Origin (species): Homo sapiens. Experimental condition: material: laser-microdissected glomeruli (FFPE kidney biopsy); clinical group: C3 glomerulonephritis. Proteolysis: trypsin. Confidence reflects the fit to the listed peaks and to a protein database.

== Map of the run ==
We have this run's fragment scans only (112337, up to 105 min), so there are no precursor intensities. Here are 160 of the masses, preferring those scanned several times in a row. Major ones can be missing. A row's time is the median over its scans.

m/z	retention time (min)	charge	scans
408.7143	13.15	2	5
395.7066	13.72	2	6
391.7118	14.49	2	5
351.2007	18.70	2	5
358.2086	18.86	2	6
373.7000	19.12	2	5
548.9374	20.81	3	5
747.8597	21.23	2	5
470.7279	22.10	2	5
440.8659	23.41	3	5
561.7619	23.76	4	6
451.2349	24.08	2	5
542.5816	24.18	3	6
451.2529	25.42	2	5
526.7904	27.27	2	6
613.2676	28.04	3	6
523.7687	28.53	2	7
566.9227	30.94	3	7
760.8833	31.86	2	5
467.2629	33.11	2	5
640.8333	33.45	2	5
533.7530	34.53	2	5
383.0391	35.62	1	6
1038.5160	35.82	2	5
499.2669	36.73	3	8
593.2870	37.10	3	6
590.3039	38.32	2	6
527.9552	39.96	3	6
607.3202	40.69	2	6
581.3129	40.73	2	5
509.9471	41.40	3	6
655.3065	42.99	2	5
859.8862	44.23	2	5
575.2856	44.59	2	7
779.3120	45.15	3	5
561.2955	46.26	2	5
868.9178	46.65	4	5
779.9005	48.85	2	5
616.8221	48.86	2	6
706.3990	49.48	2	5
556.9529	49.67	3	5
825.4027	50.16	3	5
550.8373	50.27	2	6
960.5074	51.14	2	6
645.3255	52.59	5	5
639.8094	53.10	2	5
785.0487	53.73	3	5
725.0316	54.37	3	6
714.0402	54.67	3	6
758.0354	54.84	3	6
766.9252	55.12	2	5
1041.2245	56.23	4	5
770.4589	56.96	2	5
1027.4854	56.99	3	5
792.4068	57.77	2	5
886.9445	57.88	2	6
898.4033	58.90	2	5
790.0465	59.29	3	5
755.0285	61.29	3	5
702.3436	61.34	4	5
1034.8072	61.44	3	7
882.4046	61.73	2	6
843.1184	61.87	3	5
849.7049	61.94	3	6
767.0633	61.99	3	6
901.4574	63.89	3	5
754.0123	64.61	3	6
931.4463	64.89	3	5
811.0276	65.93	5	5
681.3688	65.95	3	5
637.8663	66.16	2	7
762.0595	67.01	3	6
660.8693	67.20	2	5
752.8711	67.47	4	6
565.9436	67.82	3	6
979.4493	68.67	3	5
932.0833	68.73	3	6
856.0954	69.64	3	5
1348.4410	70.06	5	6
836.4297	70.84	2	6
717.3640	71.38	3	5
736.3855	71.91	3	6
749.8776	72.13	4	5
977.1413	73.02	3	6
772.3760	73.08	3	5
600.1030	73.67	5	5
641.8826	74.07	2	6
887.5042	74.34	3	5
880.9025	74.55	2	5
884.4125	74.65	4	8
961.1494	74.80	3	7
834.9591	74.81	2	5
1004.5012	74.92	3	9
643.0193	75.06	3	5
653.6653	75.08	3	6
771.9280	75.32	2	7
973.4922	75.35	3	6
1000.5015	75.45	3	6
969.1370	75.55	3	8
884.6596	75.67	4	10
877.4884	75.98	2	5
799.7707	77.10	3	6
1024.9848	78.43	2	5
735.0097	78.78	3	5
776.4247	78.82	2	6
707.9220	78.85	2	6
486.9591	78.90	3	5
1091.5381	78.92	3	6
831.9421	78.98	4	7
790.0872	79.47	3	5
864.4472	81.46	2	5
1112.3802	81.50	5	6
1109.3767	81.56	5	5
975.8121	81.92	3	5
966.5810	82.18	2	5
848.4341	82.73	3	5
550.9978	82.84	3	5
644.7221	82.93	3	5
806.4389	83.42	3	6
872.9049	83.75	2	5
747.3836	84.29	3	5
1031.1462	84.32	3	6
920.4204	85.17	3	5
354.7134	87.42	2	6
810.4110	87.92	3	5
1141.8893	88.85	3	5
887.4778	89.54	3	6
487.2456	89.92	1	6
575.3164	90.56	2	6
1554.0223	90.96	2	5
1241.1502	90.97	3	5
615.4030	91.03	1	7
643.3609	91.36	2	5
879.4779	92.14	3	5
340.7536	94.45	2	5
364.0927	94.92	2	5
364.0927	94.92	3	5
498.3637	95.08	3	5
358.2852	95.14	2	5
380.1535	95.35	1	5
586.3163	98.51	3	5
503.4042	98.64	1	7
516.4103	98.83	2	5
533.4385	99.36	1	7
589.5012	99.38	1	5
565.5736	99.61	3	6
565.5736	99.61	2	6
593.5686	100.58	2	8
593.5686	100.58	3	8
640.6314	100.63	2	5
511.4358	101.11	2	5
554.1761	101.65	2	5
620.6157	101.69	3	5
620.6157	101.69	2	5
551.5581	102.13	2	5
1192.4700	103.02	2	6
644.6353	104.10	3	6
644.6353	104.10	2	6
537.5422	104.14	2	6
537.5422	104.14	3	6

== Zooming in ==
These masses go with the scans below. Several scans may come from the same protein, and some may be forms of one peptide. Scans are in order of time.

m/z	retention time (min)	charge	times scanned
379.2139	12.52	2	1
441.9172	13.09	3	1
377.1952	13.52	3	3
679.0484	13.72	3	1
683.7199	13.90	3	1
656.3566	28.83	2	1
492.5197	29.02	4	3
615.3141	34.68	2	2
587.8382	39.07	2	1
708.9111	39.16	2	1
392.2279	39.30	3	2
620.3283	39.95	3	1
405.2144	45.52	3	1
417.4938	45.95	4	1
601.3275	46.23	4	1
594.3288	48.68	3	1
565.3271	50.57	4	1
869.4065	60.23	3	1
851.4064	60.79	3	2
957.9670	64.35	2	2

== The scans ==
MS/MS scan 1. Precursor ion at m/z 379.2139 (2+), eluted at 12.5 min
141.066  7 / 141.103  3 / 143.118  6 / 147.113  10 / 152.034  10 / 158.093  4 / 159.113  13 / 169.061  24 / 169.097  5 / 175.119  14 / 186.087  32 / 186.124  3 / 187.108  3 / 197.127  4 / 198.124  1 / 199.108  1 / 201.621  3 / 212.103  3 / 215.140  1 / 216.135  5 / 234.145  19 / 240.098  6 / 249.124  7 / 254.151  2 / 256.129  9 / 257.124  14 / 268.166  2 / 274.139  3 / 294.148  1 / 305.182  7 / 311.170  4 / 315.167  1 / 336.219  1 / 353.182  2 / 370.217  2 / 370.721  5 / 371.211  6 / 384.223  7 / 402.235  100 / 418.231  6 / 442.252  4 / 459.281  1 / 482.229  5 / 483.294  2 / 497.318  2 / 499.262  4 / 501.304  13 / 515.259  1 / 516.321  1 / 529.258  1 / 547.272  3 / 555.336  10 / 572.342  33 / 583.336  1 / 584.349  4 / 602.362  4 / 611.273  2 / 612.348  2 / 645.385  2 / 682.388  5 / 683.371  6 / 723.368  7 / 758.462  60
Peptide call: GQAVPASK
Conf.: confident
Other candidates: -
Identified fragments: 141.103 internal PA-CO, 147.113 y1, 158.093 a2, 169.061 b2-NH3, 169.097 internal PA, 186.087 b2, 197.127 internal VP, 201.621 y4^2+, 216.135 y2-H2O, 234.145 y2, 240.098 b3-NH3, 256.129 internal PAS, 257.124 b3, 268.166 internal AVP, 305.182 y3, 384.223 y4-H2O, 402.235 y4, 483.294 y5-H2O, 501.304 y5, 572.342 y6, 682.388 y7-H2O, 683.371 y7-NH3

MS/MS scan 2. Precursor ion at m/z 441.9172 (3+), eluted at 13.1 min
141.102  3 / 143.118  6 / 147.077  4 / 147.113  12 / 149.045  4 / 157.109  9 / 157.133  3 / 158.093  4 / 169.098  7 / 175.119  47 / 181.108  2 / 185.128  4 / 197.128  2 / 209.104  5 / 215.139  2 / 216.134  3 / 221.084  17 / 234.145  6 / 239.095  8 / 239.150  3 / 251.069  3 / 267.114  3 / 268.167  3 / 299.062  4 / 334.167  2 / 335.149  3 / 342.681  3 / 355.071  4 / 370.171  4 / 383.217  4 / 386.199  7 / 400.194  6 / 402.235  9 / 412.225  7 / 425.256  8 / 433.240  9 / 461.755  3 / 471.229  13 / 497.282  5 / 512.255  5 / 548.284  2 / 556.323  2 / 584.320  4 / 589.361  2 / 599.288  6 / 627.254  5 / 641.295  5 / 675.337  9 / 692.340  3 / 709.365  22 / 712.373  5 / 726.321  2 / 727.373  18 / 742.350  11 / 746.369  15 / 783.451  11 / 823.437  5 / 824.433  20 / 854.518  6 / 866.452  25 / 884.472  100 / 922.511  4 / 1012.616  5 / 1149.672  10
Peptide call: SSHLK[+14.0157]GQAVPASK
Conf.: unlikely
Other candidates: -
Identified fragments: 147.077 a2, 147.113 y1, 216.134 y2-H2O, 234.145 y2, 402.235 y4, 412.225 b8^2+, 461.755 b9^2+, 823.437 b8, 922.511 b9, 1012.616 y10, 1149.672 y11

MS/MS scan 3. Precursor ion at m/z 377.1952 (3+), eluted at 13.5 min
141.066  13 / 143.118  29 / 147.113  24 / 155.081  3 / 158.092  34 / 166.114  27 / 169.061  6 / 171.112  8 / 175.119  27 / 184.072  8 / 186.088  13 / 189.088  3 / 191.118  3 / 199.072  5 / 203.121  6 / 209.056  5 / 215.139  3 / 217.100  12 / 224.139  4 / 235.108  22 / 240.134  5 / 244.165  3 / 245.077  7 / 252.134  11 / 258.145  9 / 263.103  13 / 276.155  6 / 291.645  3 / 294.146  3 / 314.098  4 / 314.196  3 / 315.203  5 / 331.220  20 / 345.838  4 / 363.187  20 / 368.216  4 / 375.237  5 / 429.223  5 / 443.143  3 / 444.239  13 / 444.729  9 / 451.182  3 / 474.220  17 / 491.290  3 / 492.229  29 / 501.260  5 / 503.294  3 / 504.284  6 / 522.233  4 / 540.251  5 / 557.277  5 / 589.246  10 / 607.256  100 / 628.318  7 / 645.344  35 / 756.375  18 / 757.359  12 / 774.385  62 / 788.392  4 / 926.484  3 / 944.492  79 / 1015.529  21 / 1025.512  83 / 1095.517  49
Peptide call: NAGIEAQDRR
Conf.: confident
Other candidates: -
Identified fragments: 143.118 internal GI-CO, 158.092 a2, 166.114 y2^2+, 169.061 b2-NH3, 171.112 internal GI, 175.119 y1, 186.088 b2, 314.196 y2-NH3, 331.220 y2, 429.223 y3-NH3, 444.239 y7^2+, 557.277 y4-NH3, 628.318 y5-NH3, 645.344 y5, 756.375 y6-H2O, 757.359 y6-NH3, 774.385 y6, 926.484 y8-H2O, 944.492 y8, 1015.529 y9

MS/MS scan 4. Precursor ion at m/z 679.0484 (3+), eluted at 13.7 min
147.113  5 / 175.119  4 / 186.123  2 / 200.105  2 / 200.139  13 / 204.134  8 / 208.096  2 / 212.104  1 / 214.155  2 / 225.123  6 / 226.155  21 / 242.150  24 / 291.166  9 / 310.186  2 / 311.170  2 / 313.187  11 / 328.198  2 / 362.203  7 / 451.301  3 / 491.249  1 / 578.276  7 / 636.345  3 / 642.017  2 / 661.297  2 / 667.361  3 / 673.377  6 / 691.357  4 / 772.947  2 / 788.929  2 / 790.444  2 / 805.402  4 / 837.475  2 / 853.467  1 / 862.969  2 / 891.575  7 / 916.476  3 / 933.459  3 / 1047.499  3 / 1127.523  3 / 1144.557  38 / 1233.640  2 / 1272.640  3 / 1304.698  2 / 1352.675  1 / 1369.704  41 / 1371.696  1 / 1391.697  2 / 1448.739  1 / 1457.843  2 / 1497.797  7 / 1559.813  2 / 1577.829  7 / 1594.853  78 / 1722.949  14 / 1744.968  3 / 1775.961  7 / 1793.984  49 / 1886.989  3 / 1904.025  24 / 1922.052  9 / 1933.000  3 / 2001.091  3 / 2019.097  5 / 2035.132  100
Peptide call: IQAKPKPKPNQNLSEASGK
Conf.: confident
Other candidates: -
Identified fragments: 147.113 y1, 186.123 y2-H2O, 200.105 internal QA, 200.139 internal AK, 204.134 y2, 212.104 internal PN, 214.155 a2, 225.123 b2-NH3, 226.155 internal KP, 242.150 b2, 291.166 y3, 313.187 b3, 328.198 internal QAK, 362.203 y4, 451.301 internal KPKP, 491.249 y5, 578.276 y6, 673.377 prec-NH3^3+, 691.357 y7, 772.947 b14^2+, 788.929 y15-H2O^2+, 805.402 y8, 837.475 b15^2+, 853.467 y16-NH3^2+, 891.575 b8, 933.459 y9, 1047.499 y10, 1127.523 y11-NH3, 1144.557 y11, 1272.640 y12, 1352.675 y13-NH3, 1369.704 y13, 1457.843 b13, 1497.797 y14, 1577.829 y15-NH3, 1594.853 y15, 1722.949 y16, 1744.968 b16, 1775.961 y17-H2O, 1793.984 y17, 1904.025 y18-H2O, 1922.052 y18, 2035.132 prec

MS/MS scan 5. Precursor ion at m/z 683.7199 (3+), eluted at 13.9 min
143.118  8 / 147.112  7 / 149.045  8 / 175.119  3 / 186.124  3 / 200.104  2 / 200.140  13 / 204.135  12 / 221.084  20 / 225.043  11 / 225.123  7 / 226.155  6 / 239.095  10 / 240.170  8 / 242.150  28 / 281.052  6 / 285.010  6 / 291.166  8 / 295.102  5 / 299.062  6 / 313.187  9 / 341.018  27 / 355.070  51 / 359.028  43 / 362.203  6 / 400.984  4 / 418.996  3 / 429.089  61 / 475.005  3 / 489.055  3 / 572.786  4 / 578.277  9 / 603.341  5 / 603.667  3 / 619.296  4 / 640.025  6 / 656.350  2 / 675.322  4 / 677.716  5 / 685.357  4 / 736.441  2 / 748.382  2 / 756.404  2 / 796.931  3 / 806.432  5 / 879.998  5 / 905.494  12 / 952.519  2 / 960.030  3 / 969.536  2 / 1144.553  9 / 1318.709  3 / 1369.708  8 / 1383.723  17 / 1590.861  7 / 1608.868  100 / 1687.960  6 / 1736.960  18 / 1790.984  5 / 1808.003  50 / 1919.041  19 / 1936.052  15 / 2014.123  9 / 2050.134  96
Compared with scan 4, this peptide measures about 14.01 Da heavier. Recurring here: that scan's b3, y1, y2, y3, y4, y6, y11 and y13. Shifted by that mass: that scan's y15 to 1608.868, y16 to 1736.960, y17 to 1808.003, y18 to 1936.052.
Peptide call: IQAKPK[+14.0157]PKPNQNLSEASGK
Conf.: likely
Other candidates: IQAKPKPK[+14.0157]PNQNLSEASGK [unlikely]
Identified fragments (first sequence): 147.112 y1, 186.124 y2-H2O, 200.104 internal QA, 200.140 internal AK, 204.135 y2, 225.123 b2-NH3, 226.155 internal KP, 240.170 internal PK[+14.0157], 242.150 b2, 291.166 y3, 313.187 b3, 362.203 y4, 572.786 y11^2+, 578.277 y6, 603.341 y17^3+, 677.716 prec-H2O^3+, 685.357 y13^2+, 736.441 b13^2+, 879.998 b16^2+, 960.030 y18-NH3^2+, 1144.553 y11, 1369.708 y13, 1590.861 y15-H2O, 1608.868 y15, 1687.960 b15, 1736.960 y16, 1790.984 y17-NH3, 1808.003 y17, 1919.041 y18-NH3, 1936.052 y18

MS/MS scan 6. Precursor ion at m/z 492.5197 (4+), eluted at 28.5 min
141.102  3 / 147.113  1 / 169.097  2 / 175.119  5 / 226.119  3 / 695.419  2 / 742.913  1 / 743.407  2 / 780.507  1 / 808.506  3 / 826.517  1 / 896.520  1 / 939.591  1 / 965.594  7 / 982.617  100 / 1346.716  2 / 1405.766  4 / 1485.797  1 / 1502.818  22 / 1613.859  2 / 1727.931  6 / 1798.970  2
Peptide call: APAPQPPSLPDRSPRPQR
Conf.: probable
Other candidates: -
Identified fragments: 141.102 a2, 169.097 b2, 175.119 y1, 742.913 y13-H2O^2+, 743.407 y13-NH3^2+, 896.520 y7, 1405.766 y12, 1485.797 y13-NH3, 1502.818 y13, 1613.859 y14-NH3, 1727.931 y15, 1798.970 y16

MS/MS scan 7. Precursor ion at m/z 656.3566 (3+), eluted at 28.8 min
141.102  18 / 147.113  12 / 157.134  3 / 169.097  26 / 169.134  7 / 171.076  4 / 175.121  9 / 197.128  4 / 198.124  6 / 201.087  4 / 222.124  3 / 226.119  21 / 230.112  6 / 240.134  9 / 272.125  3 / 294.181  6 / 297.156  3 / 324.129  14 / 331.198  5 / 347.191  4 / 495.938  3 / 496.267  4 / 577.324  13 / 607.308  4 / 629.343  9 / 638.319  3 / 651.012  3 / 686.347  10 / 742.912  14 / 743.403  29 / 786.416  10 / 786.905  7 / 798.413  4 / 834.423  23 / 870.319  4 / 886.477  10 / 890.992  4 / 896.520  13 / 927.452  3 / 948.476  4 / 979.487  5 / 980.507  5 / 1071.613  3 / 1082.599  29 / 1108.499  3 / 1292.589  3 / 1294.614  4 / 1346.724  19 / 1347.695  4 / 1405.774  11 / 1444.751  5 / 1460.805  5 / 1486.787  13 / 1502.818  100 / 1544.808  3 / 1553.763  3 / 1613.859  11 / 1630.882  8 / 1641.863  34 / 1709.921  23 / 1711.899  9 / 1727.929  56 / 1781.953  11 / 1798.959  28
The same neutral mass as scan 6, in a different charge state and at about the same time. Shared peaks include scan 6's b2, y1, y7, y12, y13, y15 and y16.
Peptide call: APAPQPPSLPDRSPRPQR
Conf.: probable
Other candidates: -
Identified fragments: 141.102 a2, 169.097 b2, 175.121 y1, 198.124 internal PQ-CO, 222.124 b3-H2O, 226.119 internal PQ, 240.134 b3, 297.156 internal APQ, 607.308 internal PPSLPD, 742.912 y13-H2O^2+, 743.403 y13-NH3^2+, 890.992 y16-H2O^2+, 896.520 y7, 1405.774 y12, 1502.818 y13, 1613.859 y14-NH3, 1630.882 y14, 1709.921 y15-H2O, 1727.929 y15, 1781.953 y16-NH3, 1798.959 y16

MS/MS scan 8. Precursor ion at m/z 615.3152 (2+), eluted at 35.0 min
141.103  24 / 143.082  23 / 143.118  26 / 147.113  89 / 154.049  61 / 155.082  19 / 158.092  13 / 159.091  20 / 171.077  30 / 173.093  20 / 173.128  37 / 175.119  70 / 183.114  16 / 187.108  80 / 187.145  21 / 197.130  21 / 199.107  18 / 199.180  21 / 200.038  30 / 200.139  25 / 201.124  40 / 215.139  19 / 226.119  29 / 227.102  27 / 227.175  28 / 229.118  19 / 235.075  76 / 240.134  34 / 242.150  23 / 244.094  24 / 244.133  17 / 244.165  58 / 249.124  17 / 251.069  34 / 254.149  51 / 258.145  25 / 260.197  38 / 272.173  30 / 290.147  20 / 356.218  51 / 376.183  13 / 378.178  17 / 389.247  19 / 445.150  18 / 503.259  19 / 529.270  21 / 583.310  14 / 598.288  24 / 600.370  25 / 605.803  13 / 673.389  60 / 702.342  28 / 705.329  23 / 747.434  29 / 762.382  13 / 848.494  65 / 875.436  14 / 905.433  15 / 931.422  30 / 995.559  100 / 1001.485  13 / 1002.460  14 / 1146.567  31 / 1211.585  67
Peptide call: SM[+15.9949]FTFVEKPK
Conf.: confident
Other candidates: -
Identified fragments: 147.113 y1, 171.077 b2-CH4SO, 235.075 b2, 244.165 y2, 600.370 y5, 747.434 y6, 848.494 y7, 995.559 y8

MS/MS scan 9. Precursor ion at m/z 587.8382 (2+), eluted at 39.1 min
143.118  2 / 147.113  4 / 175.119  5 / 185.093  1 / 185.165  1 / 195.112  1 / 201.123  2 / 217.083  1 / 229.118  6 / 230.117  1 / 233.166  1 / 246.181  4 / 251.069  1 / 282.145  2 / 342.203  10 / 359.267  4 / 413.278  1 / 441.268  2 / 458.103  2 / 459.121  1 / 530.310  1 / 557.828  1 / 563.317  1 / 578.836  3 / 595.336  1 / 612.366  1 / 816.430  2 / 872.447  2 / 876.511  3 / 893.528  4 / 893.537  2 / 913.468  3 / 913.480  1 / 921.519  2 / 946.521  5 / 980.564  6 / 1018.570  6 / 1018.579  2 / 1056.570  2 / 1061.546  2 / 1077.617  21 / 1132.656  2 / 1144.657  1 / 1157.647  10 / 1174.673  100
Peptide call: PPSPALPRPSR
Conf.: confident
Other candidates: -
Identified fragments: 175.119 y1, 195.112 b2, 282.145 b3, 530.310 y10-H2O^2+, 563.317 b6, 578.836 prec-H2O^2+, 595.336 y5-NH3, 612.366 y5, 876.511 y8-NH3, 893.528 y8, 980.564 y9, 1077.617 y10, 1174.673 prec

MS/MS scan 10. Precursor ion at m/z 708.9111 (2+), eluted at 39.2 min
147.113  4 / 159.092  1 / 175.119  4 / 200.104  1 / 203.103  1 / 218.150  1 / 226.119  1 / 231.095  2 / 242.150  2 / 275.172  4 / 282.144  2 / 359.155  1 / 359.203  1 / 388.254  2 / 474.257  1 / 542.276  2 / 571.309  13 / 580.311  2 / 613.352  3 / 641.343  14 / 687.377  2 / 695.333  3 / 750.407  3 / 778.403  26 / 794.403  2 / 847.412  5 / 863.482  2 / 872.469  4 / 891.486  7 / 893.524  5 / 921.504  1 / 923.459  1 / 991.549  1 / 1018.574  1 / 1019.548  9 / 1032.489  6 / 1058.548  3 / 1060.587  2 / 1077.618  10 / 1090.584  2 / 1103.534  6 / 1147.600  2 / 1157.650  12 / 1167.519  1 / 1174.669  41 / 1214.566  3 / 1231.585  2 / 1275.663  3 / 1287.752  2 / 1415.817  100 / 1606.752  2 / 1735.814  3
Peptide call: GALPPSPALPRPSR picked at isotope +1
Conf.: probable
Other candidates: -
Identified fragments: 175.119 y1, 242.150 b3, 282.144 internal PPS, 359.203 y3, 893.524 y8, 1060.587 y10-NH3, 1077.618 y10, 1157.650 y11-NH3, 1174.669 y11, 1287.752 y12, 1415.817 prec

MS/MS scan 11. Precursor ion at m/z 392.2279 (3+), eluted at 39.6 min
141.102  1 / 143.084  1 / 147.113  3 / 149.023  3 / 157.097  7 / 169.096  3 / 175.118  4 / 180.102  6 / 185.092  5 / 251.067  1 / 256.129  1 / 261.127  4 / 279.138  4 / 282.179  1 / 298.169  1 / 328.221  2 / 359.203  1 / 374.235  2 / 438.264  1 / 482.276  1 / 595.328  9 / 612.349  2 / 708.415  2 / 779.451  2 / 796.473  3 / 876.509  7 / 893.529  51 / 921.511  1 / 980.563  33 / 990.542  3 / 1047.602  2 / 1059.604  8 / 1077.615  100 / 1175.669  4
Same neutral mass as scan 9, in a different charge state. Shared peaks include that scan's y1, y8, y9 and y10.
Peptide call: PPSPALPRPSR
Conf.: confident
Other candidates: -
Identified fragments: 141.102 internal PA-CO, 157.097 internal PS-CO, 169.096 internal PA, 175.118 y1, 180.102 y3^2+, 185.092 internal PS, 256.129 internal SPA, 282.179 internal PAL, 298.169 y5-NH3^2+, 359.203 y3, 438.264 y8-H2O^2+, 482.276 y9-NH3^2+, 595.328 y5-NH3, 612.349 y5, 708.415 y6-NH3, 779.451 y7-NH3, 796.473 y7, 876.509 y8-NH3, 893.529 y8, 980.563 y9, 1059.604 y10-H2O, 1077.615 y10

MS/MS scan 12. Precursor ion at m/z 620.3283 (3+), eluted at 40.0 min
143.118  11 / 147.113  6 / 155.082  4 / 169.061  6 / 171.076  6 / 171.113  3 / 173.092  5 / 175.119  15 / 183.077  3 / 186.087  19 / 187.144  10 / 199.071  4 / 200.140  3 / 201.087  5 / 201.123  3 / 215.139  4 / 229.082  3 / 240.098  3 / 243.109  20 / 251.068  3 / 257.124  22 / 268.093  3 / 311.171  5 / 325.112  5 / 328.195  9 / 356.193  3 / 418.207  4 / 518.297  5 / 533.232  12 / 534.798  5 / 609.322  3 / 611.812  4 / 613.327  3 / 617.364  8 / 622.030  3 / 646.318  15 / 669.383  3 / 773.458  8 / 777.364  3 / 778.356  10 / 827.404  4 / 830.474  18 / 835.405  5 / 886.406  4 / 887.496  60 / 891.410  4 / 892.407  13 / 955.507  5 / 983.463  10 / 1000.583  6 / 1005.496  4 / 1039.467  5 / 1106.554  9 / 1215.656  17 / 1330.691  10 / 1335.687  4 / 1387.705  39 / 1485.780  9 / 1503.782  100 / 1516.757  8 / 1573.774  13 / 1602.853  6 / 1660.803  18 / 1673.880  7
Peptide call: GQAVPASK[+14.0157]TGILEESMAR
Conf.: possible
Other candidates: -
Identified fragments: 169.061 b2-NH3, 175.119 y1, 186.087 b2, 240.098 b3-NH3, 257.124 b3, 328.195 a4, 356.193 b4, 418.207 y7^2+, 835.405 y7, 1005.496 y9, 1106.554 y10, 1335.687 y12, 1485.780 y14-H2O, 1503.782 y14, 1602.853 y15, 1673.880 y16

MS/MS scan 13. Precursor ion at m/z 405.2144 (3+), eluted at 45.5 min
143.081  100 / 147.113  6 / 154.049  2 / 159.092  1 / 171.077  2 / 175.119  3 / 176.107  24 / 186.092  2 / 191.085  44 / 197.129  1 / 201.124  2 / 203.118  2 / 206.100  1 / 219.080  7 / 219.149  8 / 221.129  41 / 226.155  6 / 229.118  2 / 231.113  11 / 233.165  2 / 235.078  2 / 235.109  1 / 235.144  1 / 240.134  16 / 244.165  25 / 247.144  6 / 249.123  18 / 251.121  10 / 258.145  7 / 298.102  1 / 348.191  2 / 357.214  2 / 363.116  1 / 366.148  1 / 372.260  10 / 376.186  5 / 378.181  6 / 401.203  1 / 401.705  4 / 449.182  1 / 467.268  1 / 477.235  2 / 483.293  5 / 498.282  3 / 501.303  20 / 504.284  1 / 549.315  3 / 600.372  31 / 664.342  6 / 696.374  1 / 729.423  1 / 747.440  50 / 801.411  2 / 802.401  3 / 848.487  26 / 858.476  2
Compared with scan 8, the neutral mass is about 15.99 Da lighter. The peaks in common include scan 8's y1, y2, y5, y6 and y7. Shifted by that mass: that scan's b2 to 219.080.
Peptide call: SMFTFVEKPK
Conf.: confident
Other candidates: -
Identified fragments: 147.113 y1, 191.085 a2, 201.124 internal VE-CO, 219.080 b2, 219.149 internal FV-CO, 221.129 internal FT-CO, 226.155 y2-H2O, 229.118 internal VE, 231.113 internal FT-H2O, 240.134 internal EK-H2O, 244.165 y2, 247.144 internal FV, 249.123 internal FT, 258.145 internal EK, 348.191 internal TFV, 357.214 internal VEK, 366.148 b3, 372.260 y3, 376.186 internal FVE, 449.182 b4-H2O, 477.235 internal TFVE, 483.293 y4-H2O, 498.282 y8^2+, 501.303 y4, 504.284 internal FVEK, 600.372 y5, 729.423 y6-H2O, 747.440 y6, 848.487 y7

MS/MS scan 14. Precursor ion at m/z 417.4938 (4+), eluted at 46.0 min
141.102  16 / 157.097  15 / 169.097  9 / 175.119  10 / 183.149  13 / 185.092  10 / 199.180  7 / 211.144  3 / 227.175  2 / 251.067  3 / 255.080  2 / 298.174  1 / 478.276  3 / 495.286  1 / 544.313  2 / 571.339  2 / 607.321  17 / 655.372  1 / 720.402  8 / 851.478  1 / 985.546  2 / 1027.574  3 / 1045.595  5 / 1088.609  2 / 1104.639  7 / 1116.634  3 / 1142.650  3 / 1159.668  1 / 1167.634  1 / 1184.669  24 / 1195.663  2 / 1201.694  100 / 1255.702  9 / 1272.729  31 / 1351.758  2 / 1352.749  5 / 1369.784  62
Peptide call: SPLPAPPRPFLYRR
Conf.: confident
Other candidates: -
Identified fragments: 141.102 internal PA-CO, 157.097 a2, 169.097 internal PA, 175.119 y1, 183.149 internal PL-CO, 185.092 b2, 211.144 internal PL, 298.174 b3, 544.313 y8-NH3^2+, 1104.639 y8, 1184.669 y9-NH3, 1201.694 y9, 1255.702 y10-NH3, 1272.729 y10, 1352.749 y11-NH3, 1369.784 y11

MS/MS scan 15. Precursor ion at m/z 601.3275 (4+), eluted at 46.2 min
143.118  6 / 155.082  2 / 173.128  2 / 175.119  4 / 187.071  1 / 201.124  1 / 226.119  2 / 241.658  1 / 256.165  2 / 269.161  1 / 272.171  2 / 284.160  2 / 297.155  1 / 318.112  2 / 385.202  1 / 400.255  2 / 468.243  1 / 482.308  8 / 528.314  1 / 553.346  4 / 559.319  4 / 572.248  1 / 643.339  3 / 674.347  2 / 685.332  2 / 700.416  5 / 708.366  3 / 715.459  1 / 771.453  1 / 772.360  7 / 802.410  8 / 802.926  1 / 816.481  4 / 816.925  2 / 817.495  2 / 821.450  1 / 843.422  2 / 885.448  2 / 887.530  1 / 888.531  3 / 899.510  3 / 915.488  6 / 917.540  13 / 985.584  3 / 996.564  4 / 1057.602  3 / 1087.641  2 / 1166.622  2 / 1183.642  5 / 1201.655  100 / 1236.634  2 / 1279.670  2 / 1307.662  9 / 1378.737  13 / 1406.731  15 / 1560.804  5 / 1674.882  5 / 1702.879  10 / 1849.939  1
Peptide call: MRSPQPARPGSAAVPGAAFAPIPR
Conf.: probable
Other candidates: -
Identified fragments: 175.119 y1, 226.119 internal PGA, 241.658 y4^2+, 272.171 y2, 297.155 internal QPA, 482.308 y4, 553.346 y5, 700.416 y6, 771.453 y7, 843.422 b18-NH3^2+, 899.510 y9, 996.564 y10, 1201.655 prec^2+, 1236.634 b12, 1279.670 a13, 1307.662 b13, 1378.737 a14, 1406.731 b14, 1560.804 b16, 1674.882 a18, 1702.879 b18, 1849.939 b19
Another precursor seems to contribute: EGMLSIM[+15.9949]SYR/2 at m/z 601.78, with 187.071 b2, 318.112 b3, 572.248 y4, 685.332 y5, 885.448 y7

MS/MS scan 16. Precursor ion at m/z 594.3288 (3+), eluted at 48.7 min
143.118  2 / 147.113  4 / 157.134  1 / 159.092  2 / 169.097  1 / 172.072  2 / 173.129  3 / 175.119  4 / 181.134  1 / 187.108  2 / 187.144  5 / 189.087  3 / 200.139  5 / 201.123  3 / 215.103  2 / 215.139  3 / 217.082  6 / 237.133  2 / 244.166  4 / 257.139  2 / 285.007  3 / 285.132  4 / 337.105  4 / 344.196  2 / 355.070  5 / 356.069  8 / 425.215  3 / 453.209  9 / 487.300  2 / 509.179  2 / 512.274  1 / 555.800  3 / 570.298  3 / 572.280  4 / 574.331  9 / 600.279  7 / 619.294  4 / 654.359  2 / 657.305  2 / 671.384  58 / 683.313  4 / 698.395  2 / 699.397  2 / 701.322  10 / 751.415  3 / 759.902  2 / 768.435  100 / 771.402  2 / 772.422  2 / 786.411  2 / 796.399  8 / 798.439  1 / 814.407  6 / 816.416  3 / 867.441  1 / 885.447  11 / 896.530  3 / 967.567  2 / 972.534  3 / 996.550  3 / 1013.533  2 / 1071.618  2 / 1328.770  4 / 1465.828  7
Peptide call: SEVHFTLAKPPSVVNR
Conf.: confident
Other candidates: -
Identified fragments: 169.097 internal SV-H2O, 175.119 y1, 187.108 internal SV, 187.144 internal TL-CO, 189.087 a2, 200.139 internal AK, 215.139 internal TL, 217.082 b2, 237.133 internal VH, 257.139 internal HF-CO, 285.132 internal HF, 425.215 a4, 453.209 b4, 487.300 y4, 555.800 b10^2+, 572.280 a5, 574.331 y5, 600.279 b5, 654.359 y6-NH3, 671.384 y6, 683.313 b6-H2O, 701.322 b6, 751.415 y7-NH3, 768.435 y7, 786.411 a7, 796.399 b7-H2O, 814.407 b7, 867.441 b8-H2O, 885.447 b8, 896.530 y8, 967.567 y9, 1013.533 b9, 1328.770 y12, 1465.828 y13

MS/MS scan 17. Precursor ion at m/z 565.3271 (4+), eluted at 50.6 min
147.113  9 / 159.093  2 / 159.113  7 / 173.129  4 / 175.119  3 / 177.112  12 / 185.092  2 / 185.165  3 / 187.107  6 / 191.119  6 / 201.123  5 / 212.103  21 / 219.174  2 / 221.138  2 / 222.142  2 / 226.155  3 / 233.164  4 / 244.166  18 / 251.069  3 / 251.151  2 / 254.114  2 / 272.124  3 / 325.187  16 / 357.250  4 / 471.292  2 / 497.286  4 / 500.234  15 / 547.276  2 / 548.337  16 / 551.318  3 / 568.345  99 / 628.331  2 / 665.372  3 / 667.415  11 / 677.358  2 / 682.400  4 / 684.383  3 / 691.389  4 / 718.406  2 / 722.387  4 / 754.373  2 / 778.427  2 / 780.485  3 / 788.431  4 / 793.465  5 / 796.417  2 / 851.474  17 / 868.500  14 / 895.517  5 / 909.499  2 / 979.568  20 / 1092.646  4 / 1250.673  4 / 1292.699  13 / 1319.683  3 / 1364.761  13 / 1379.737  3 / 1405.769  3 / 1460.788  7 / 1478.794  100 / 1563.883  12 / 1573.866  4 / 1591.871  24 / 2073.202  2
Peptide call: VSPR[+14.0157]AASPAKPSSLDLVPNLPK
Conf.: likely
Other candidates: -
Identified fragments: 147.113 y1, 159.113 a2, 173.129 internal SL-CO, 185.092 internal SP, 187.107 b2, 201.123 internal SL, 212.103 internal PN, 226.155 y2-H2O, 244.166 y2, 254.114 internal PSS-H2O, 272.124 internal PSS, 325.187 internal PNL, 357.250 y3, 471.292 y4, 497.286 internal PR[+14.0157]AAS, 500.234 internal PSSLD, 551.318 y5-NH3, 568.345 y5, 665.372 b7-H2O, 667.415 y6, 691.389 y20^3+, 780.485 y7, 851.474 b9, 895.517 y8, 979.568 b10, 1250.673 b13, 1460.788 b15-H2O, 1478.794 b15, 1563.883 a16, 1573.866 b16-H2O, 1591.871 b16

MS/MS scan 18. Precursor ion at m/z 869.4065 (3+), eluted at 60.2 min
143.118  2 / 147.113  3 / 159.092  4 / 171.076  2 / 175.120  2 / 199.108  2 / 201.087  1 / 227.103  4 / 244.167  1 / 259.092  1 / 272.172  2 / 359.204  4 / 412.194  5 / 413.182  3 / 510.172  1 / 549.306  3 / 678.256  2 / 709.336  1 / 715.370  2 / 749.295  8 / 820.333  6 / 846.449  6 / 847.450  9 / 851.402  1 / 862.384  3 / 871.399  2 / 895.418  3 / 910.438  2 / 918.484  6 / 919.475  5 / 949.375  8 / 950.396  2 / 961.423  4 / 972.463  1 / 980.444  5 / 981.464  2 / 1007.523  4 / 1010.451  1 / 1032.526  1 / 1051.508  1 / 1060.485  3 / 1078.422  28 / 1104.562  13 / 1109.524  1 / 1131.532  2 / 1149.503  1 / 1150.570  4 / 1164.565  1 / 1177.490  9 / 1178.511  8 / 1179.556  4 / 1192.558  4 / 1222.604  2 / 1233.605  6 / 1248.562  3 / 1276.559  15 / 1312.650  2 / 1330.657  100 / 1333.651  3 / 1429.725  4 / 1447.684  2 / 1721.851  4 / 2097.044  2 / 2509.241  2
Peptide call: DRAS[+79.9663]PAAAEEVVPEWASC[+57.0215]LKSPR
Conf.: probable
Other candidates: -
Identified fragments: 159.092 immonium W, 175.120 y1, 199.108 internal PE-CO, 201.087 internal AE, 227.103 internal PE, 259.092 internal EE, 272.172 y2, 359.204 y3, 412.194 b4-H3PO4, 413.182 internal PEW, 510.172 b4, 678.256 b6, 715.370 y12^2+, 749.295 b7, 820.333 b8, 847.450 y7, 851.402 b9-H3PO4, 918.484 y8, 949.375 b9, 980.444 b10-H3PO4, 1078.422 b10, 1104.562 y9, 1149.503 a11, 1177.490 b11, 1233.605 y10, 1248.562 a12, 1276.559 b12, 1312.650 y11-H2O, 1330.657 y11, 1429.725 y12, 2097.044 y19

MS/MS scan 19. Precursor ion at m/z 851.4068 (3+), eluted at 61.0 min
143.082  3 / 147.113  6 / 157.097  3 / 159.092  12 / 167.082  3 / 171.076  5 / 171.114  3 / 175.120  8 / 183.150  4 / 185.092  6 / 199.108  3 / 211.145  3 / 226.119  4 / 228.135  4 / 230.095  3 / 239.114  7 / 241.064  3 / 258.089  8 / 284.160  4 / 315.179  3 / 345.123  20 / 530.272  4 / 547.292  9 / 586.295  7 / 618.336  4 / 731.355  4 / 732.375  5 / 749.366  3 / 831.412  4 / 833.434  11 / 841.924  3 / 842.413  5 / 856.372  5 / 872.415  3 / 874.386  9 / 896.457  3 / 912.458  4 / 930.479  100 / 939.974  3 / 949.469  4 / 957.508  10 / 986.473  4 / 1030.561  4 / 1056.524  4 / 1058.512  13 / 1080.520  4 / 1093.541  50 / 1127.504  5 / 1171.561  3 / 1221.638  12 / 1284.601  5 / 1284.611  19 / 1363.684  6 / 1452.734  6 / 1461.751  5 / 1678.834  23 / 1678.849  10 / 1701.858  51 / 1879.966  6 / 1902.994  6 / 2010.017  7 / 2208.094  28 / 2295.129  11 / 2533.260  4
Peptide call: C[+57.0215]PSPTMSLPSSWKYPTNAPGAFR
Conf.: confident
Other candidates: -
Identified fragments: 157.097 internal PS-CO, 159.092 immonium W, 167.082 internal PS-H2O, 171.114 internal PT-CO, 175.120 y1, 183.150 internal LP-CO, 185.092 internal PS, 199.108 internal PT, 211.145 internal LP, 226.119 internal APG, 230.095 a2, 258.089 b2, 315.179 internal WK, 345.123 b3, 530.272 y5-NH3, 547.292 y5, 586.295 internal PSSWK, 618.336 y6, 732.375 y7, 749.366 internal PSSWKY, 831.412 y15-NH3^2+, 833.434 y8, 856.372 b8-H2O, 874.386 b8, 896.457 y16^2+, 912.458 y9-H2O, 930.479 y9, 939.974 y17^2+, 1093.541 y10, 1127.504 b11-H2O, 1221.638 y11, 1678.834 y15, 2010.017 y18, 2208.094 y20, 2295.129 y21

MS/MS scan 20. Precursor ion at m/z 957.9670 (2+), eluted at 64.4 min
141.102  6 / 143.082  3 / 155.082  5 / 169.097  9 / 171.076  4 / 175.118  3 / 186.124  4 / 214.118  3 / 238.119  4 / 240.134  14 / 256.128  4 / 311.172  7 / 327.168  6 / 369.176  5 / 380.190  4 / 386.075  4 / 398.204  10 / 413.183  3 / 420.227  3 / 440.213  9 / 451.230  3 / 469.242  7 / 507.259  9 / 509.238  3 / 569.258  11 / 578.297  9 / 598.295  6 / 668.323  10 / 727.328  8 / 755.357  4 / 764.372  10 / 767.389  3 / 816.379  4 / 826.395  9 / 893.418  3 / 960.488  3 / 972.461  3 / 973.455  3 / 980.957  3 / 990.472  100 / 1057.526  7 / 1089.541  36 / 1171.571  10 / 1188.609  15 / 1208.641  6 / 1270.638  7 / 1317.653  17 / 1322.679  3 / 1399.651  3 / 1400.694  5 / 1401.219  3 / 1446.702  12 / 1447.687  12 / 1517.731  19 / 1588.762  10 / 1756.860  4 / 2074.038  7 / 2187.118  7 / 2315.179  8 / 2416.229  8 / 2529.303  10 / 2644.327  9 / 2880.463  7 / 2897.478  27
Peptide call: ASPAAAEEVVPEWASC[+57.0215]LK
Conf.: confident
Other candidates: -
Identified fragments: 141.102 internal PA-CO, 143.082 internal AA, 169.097 internal PA, 214.118 internal AAA, 238.119 b3-H2O, 240.134 internal PAA, 256.128 b3, 311.172 internal PAAA, 327.168 b4, 380.190 b5-H2O, 398.204 b5, 413.183 internal PEW, 420.227 y3, 440.213 internal PAAAE, 451.230 b6-H2O, 469.242 b6, 507.259 y4, 569.258 internal PAAAEE, 578.297 y5, 727.328 b8, 764.372 y6, 826.395 b9, 893.418 y7, 972.461 y8-H2O, 973.455 y8-NH3, 990.472 y8, 1089.541 y9, 1188.609 y10, 1317.653 y11, 1446.702 y12, 1517.731 y13, 1588.762 y14, 1756.860 y16

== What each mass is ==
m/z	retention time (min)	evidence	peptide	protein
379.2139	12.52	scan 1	GQAVPASK	SYNPO (or a close relative)
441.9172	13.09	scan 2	SSHLK[+14.0157]GQAVPASK (only a guess)	SYNPO (or a close relative), if the peptide is right
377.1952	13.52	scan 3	NAGIEAQDRR	SYNPO
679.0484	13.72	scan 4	IQAKPKPKPNQNLSEASGK	SYNPO (or a close relative)
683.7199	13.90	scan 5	IQAKPK[+14.0157]PKPNQNLSEASGK (site uncertain)	SYNPO (or a close relative)
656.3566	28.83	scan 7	APAPQPPSLPDRSPRPQR	SYNPO (or a close relative)
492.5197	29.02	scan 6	APAPQPPSLPDRSPRPQR	SYNPO (or a close relative)
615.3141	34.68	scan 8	SM[+15.9949]FTFVEKPK	SYNPO (or a close relative)
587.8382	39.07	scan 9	PPSPALPRPSR	SYNPO (or a close relative)
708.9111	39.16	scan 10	GALPPSPALPRPSR picked at isotope +1	SYNPO (or a close relative)
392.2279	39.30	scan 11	PPSPALPRPSR	SYNPO (or a close relative)
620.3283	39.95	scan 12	GQAVPASK[+14.0157]TGILEESMAR (only a guess)	SYNPO (or a close relative), if the peptide is right
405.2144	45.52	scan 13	SMFTFVEKPK	SYNPO (or a close relative)
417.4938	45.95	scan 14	SPLPAPPRPFLYRR	SYNPO
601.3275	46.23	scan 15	MRSPQPARPGSAAVPGAAFAPIPR	SYNPO
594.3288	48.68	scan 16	SEVHFTLAKPPSVVNR	SYNPO (or a close relative)
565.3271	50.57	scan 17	VSPR[+14.0157]AASPAKPSSLDLVPNLPK (uncertain)	SYNPO (or a close relative), if the peptide is right
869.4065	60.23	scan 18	DRAS[+79.9663]PAAAEEVVPEWASC[+57.0215]LKSPR	SYNPO (or a close relative)
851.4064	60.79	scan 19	C[+57.0215]PSPTMSLPSSWKYPTNAPGAFR	SYNPO (or a close relative)
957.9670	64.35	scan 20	ASPAAAEEVVPEWASC[+57.0215]LK	SYNPO (or a close relative)

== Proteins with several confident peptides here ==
- Scans 1, 3, 4, 5, 6, 7, 8, 9, 10, 11, 13, 14, 15, 16, 18, 19 and 20: 13 peptides of Isoform 2 of Synaptopodin (SYNPO, Q8N3V7-2). These scans cover residues 223-238, 269-286, 356-363, 379-388, 438-479, 508-530, 605-618, 670-679, 802-825 and 840-853 of its 903 residues. 10 of the peptides could also come from a close relative. Scans 2, 12 and 17 may belong here too.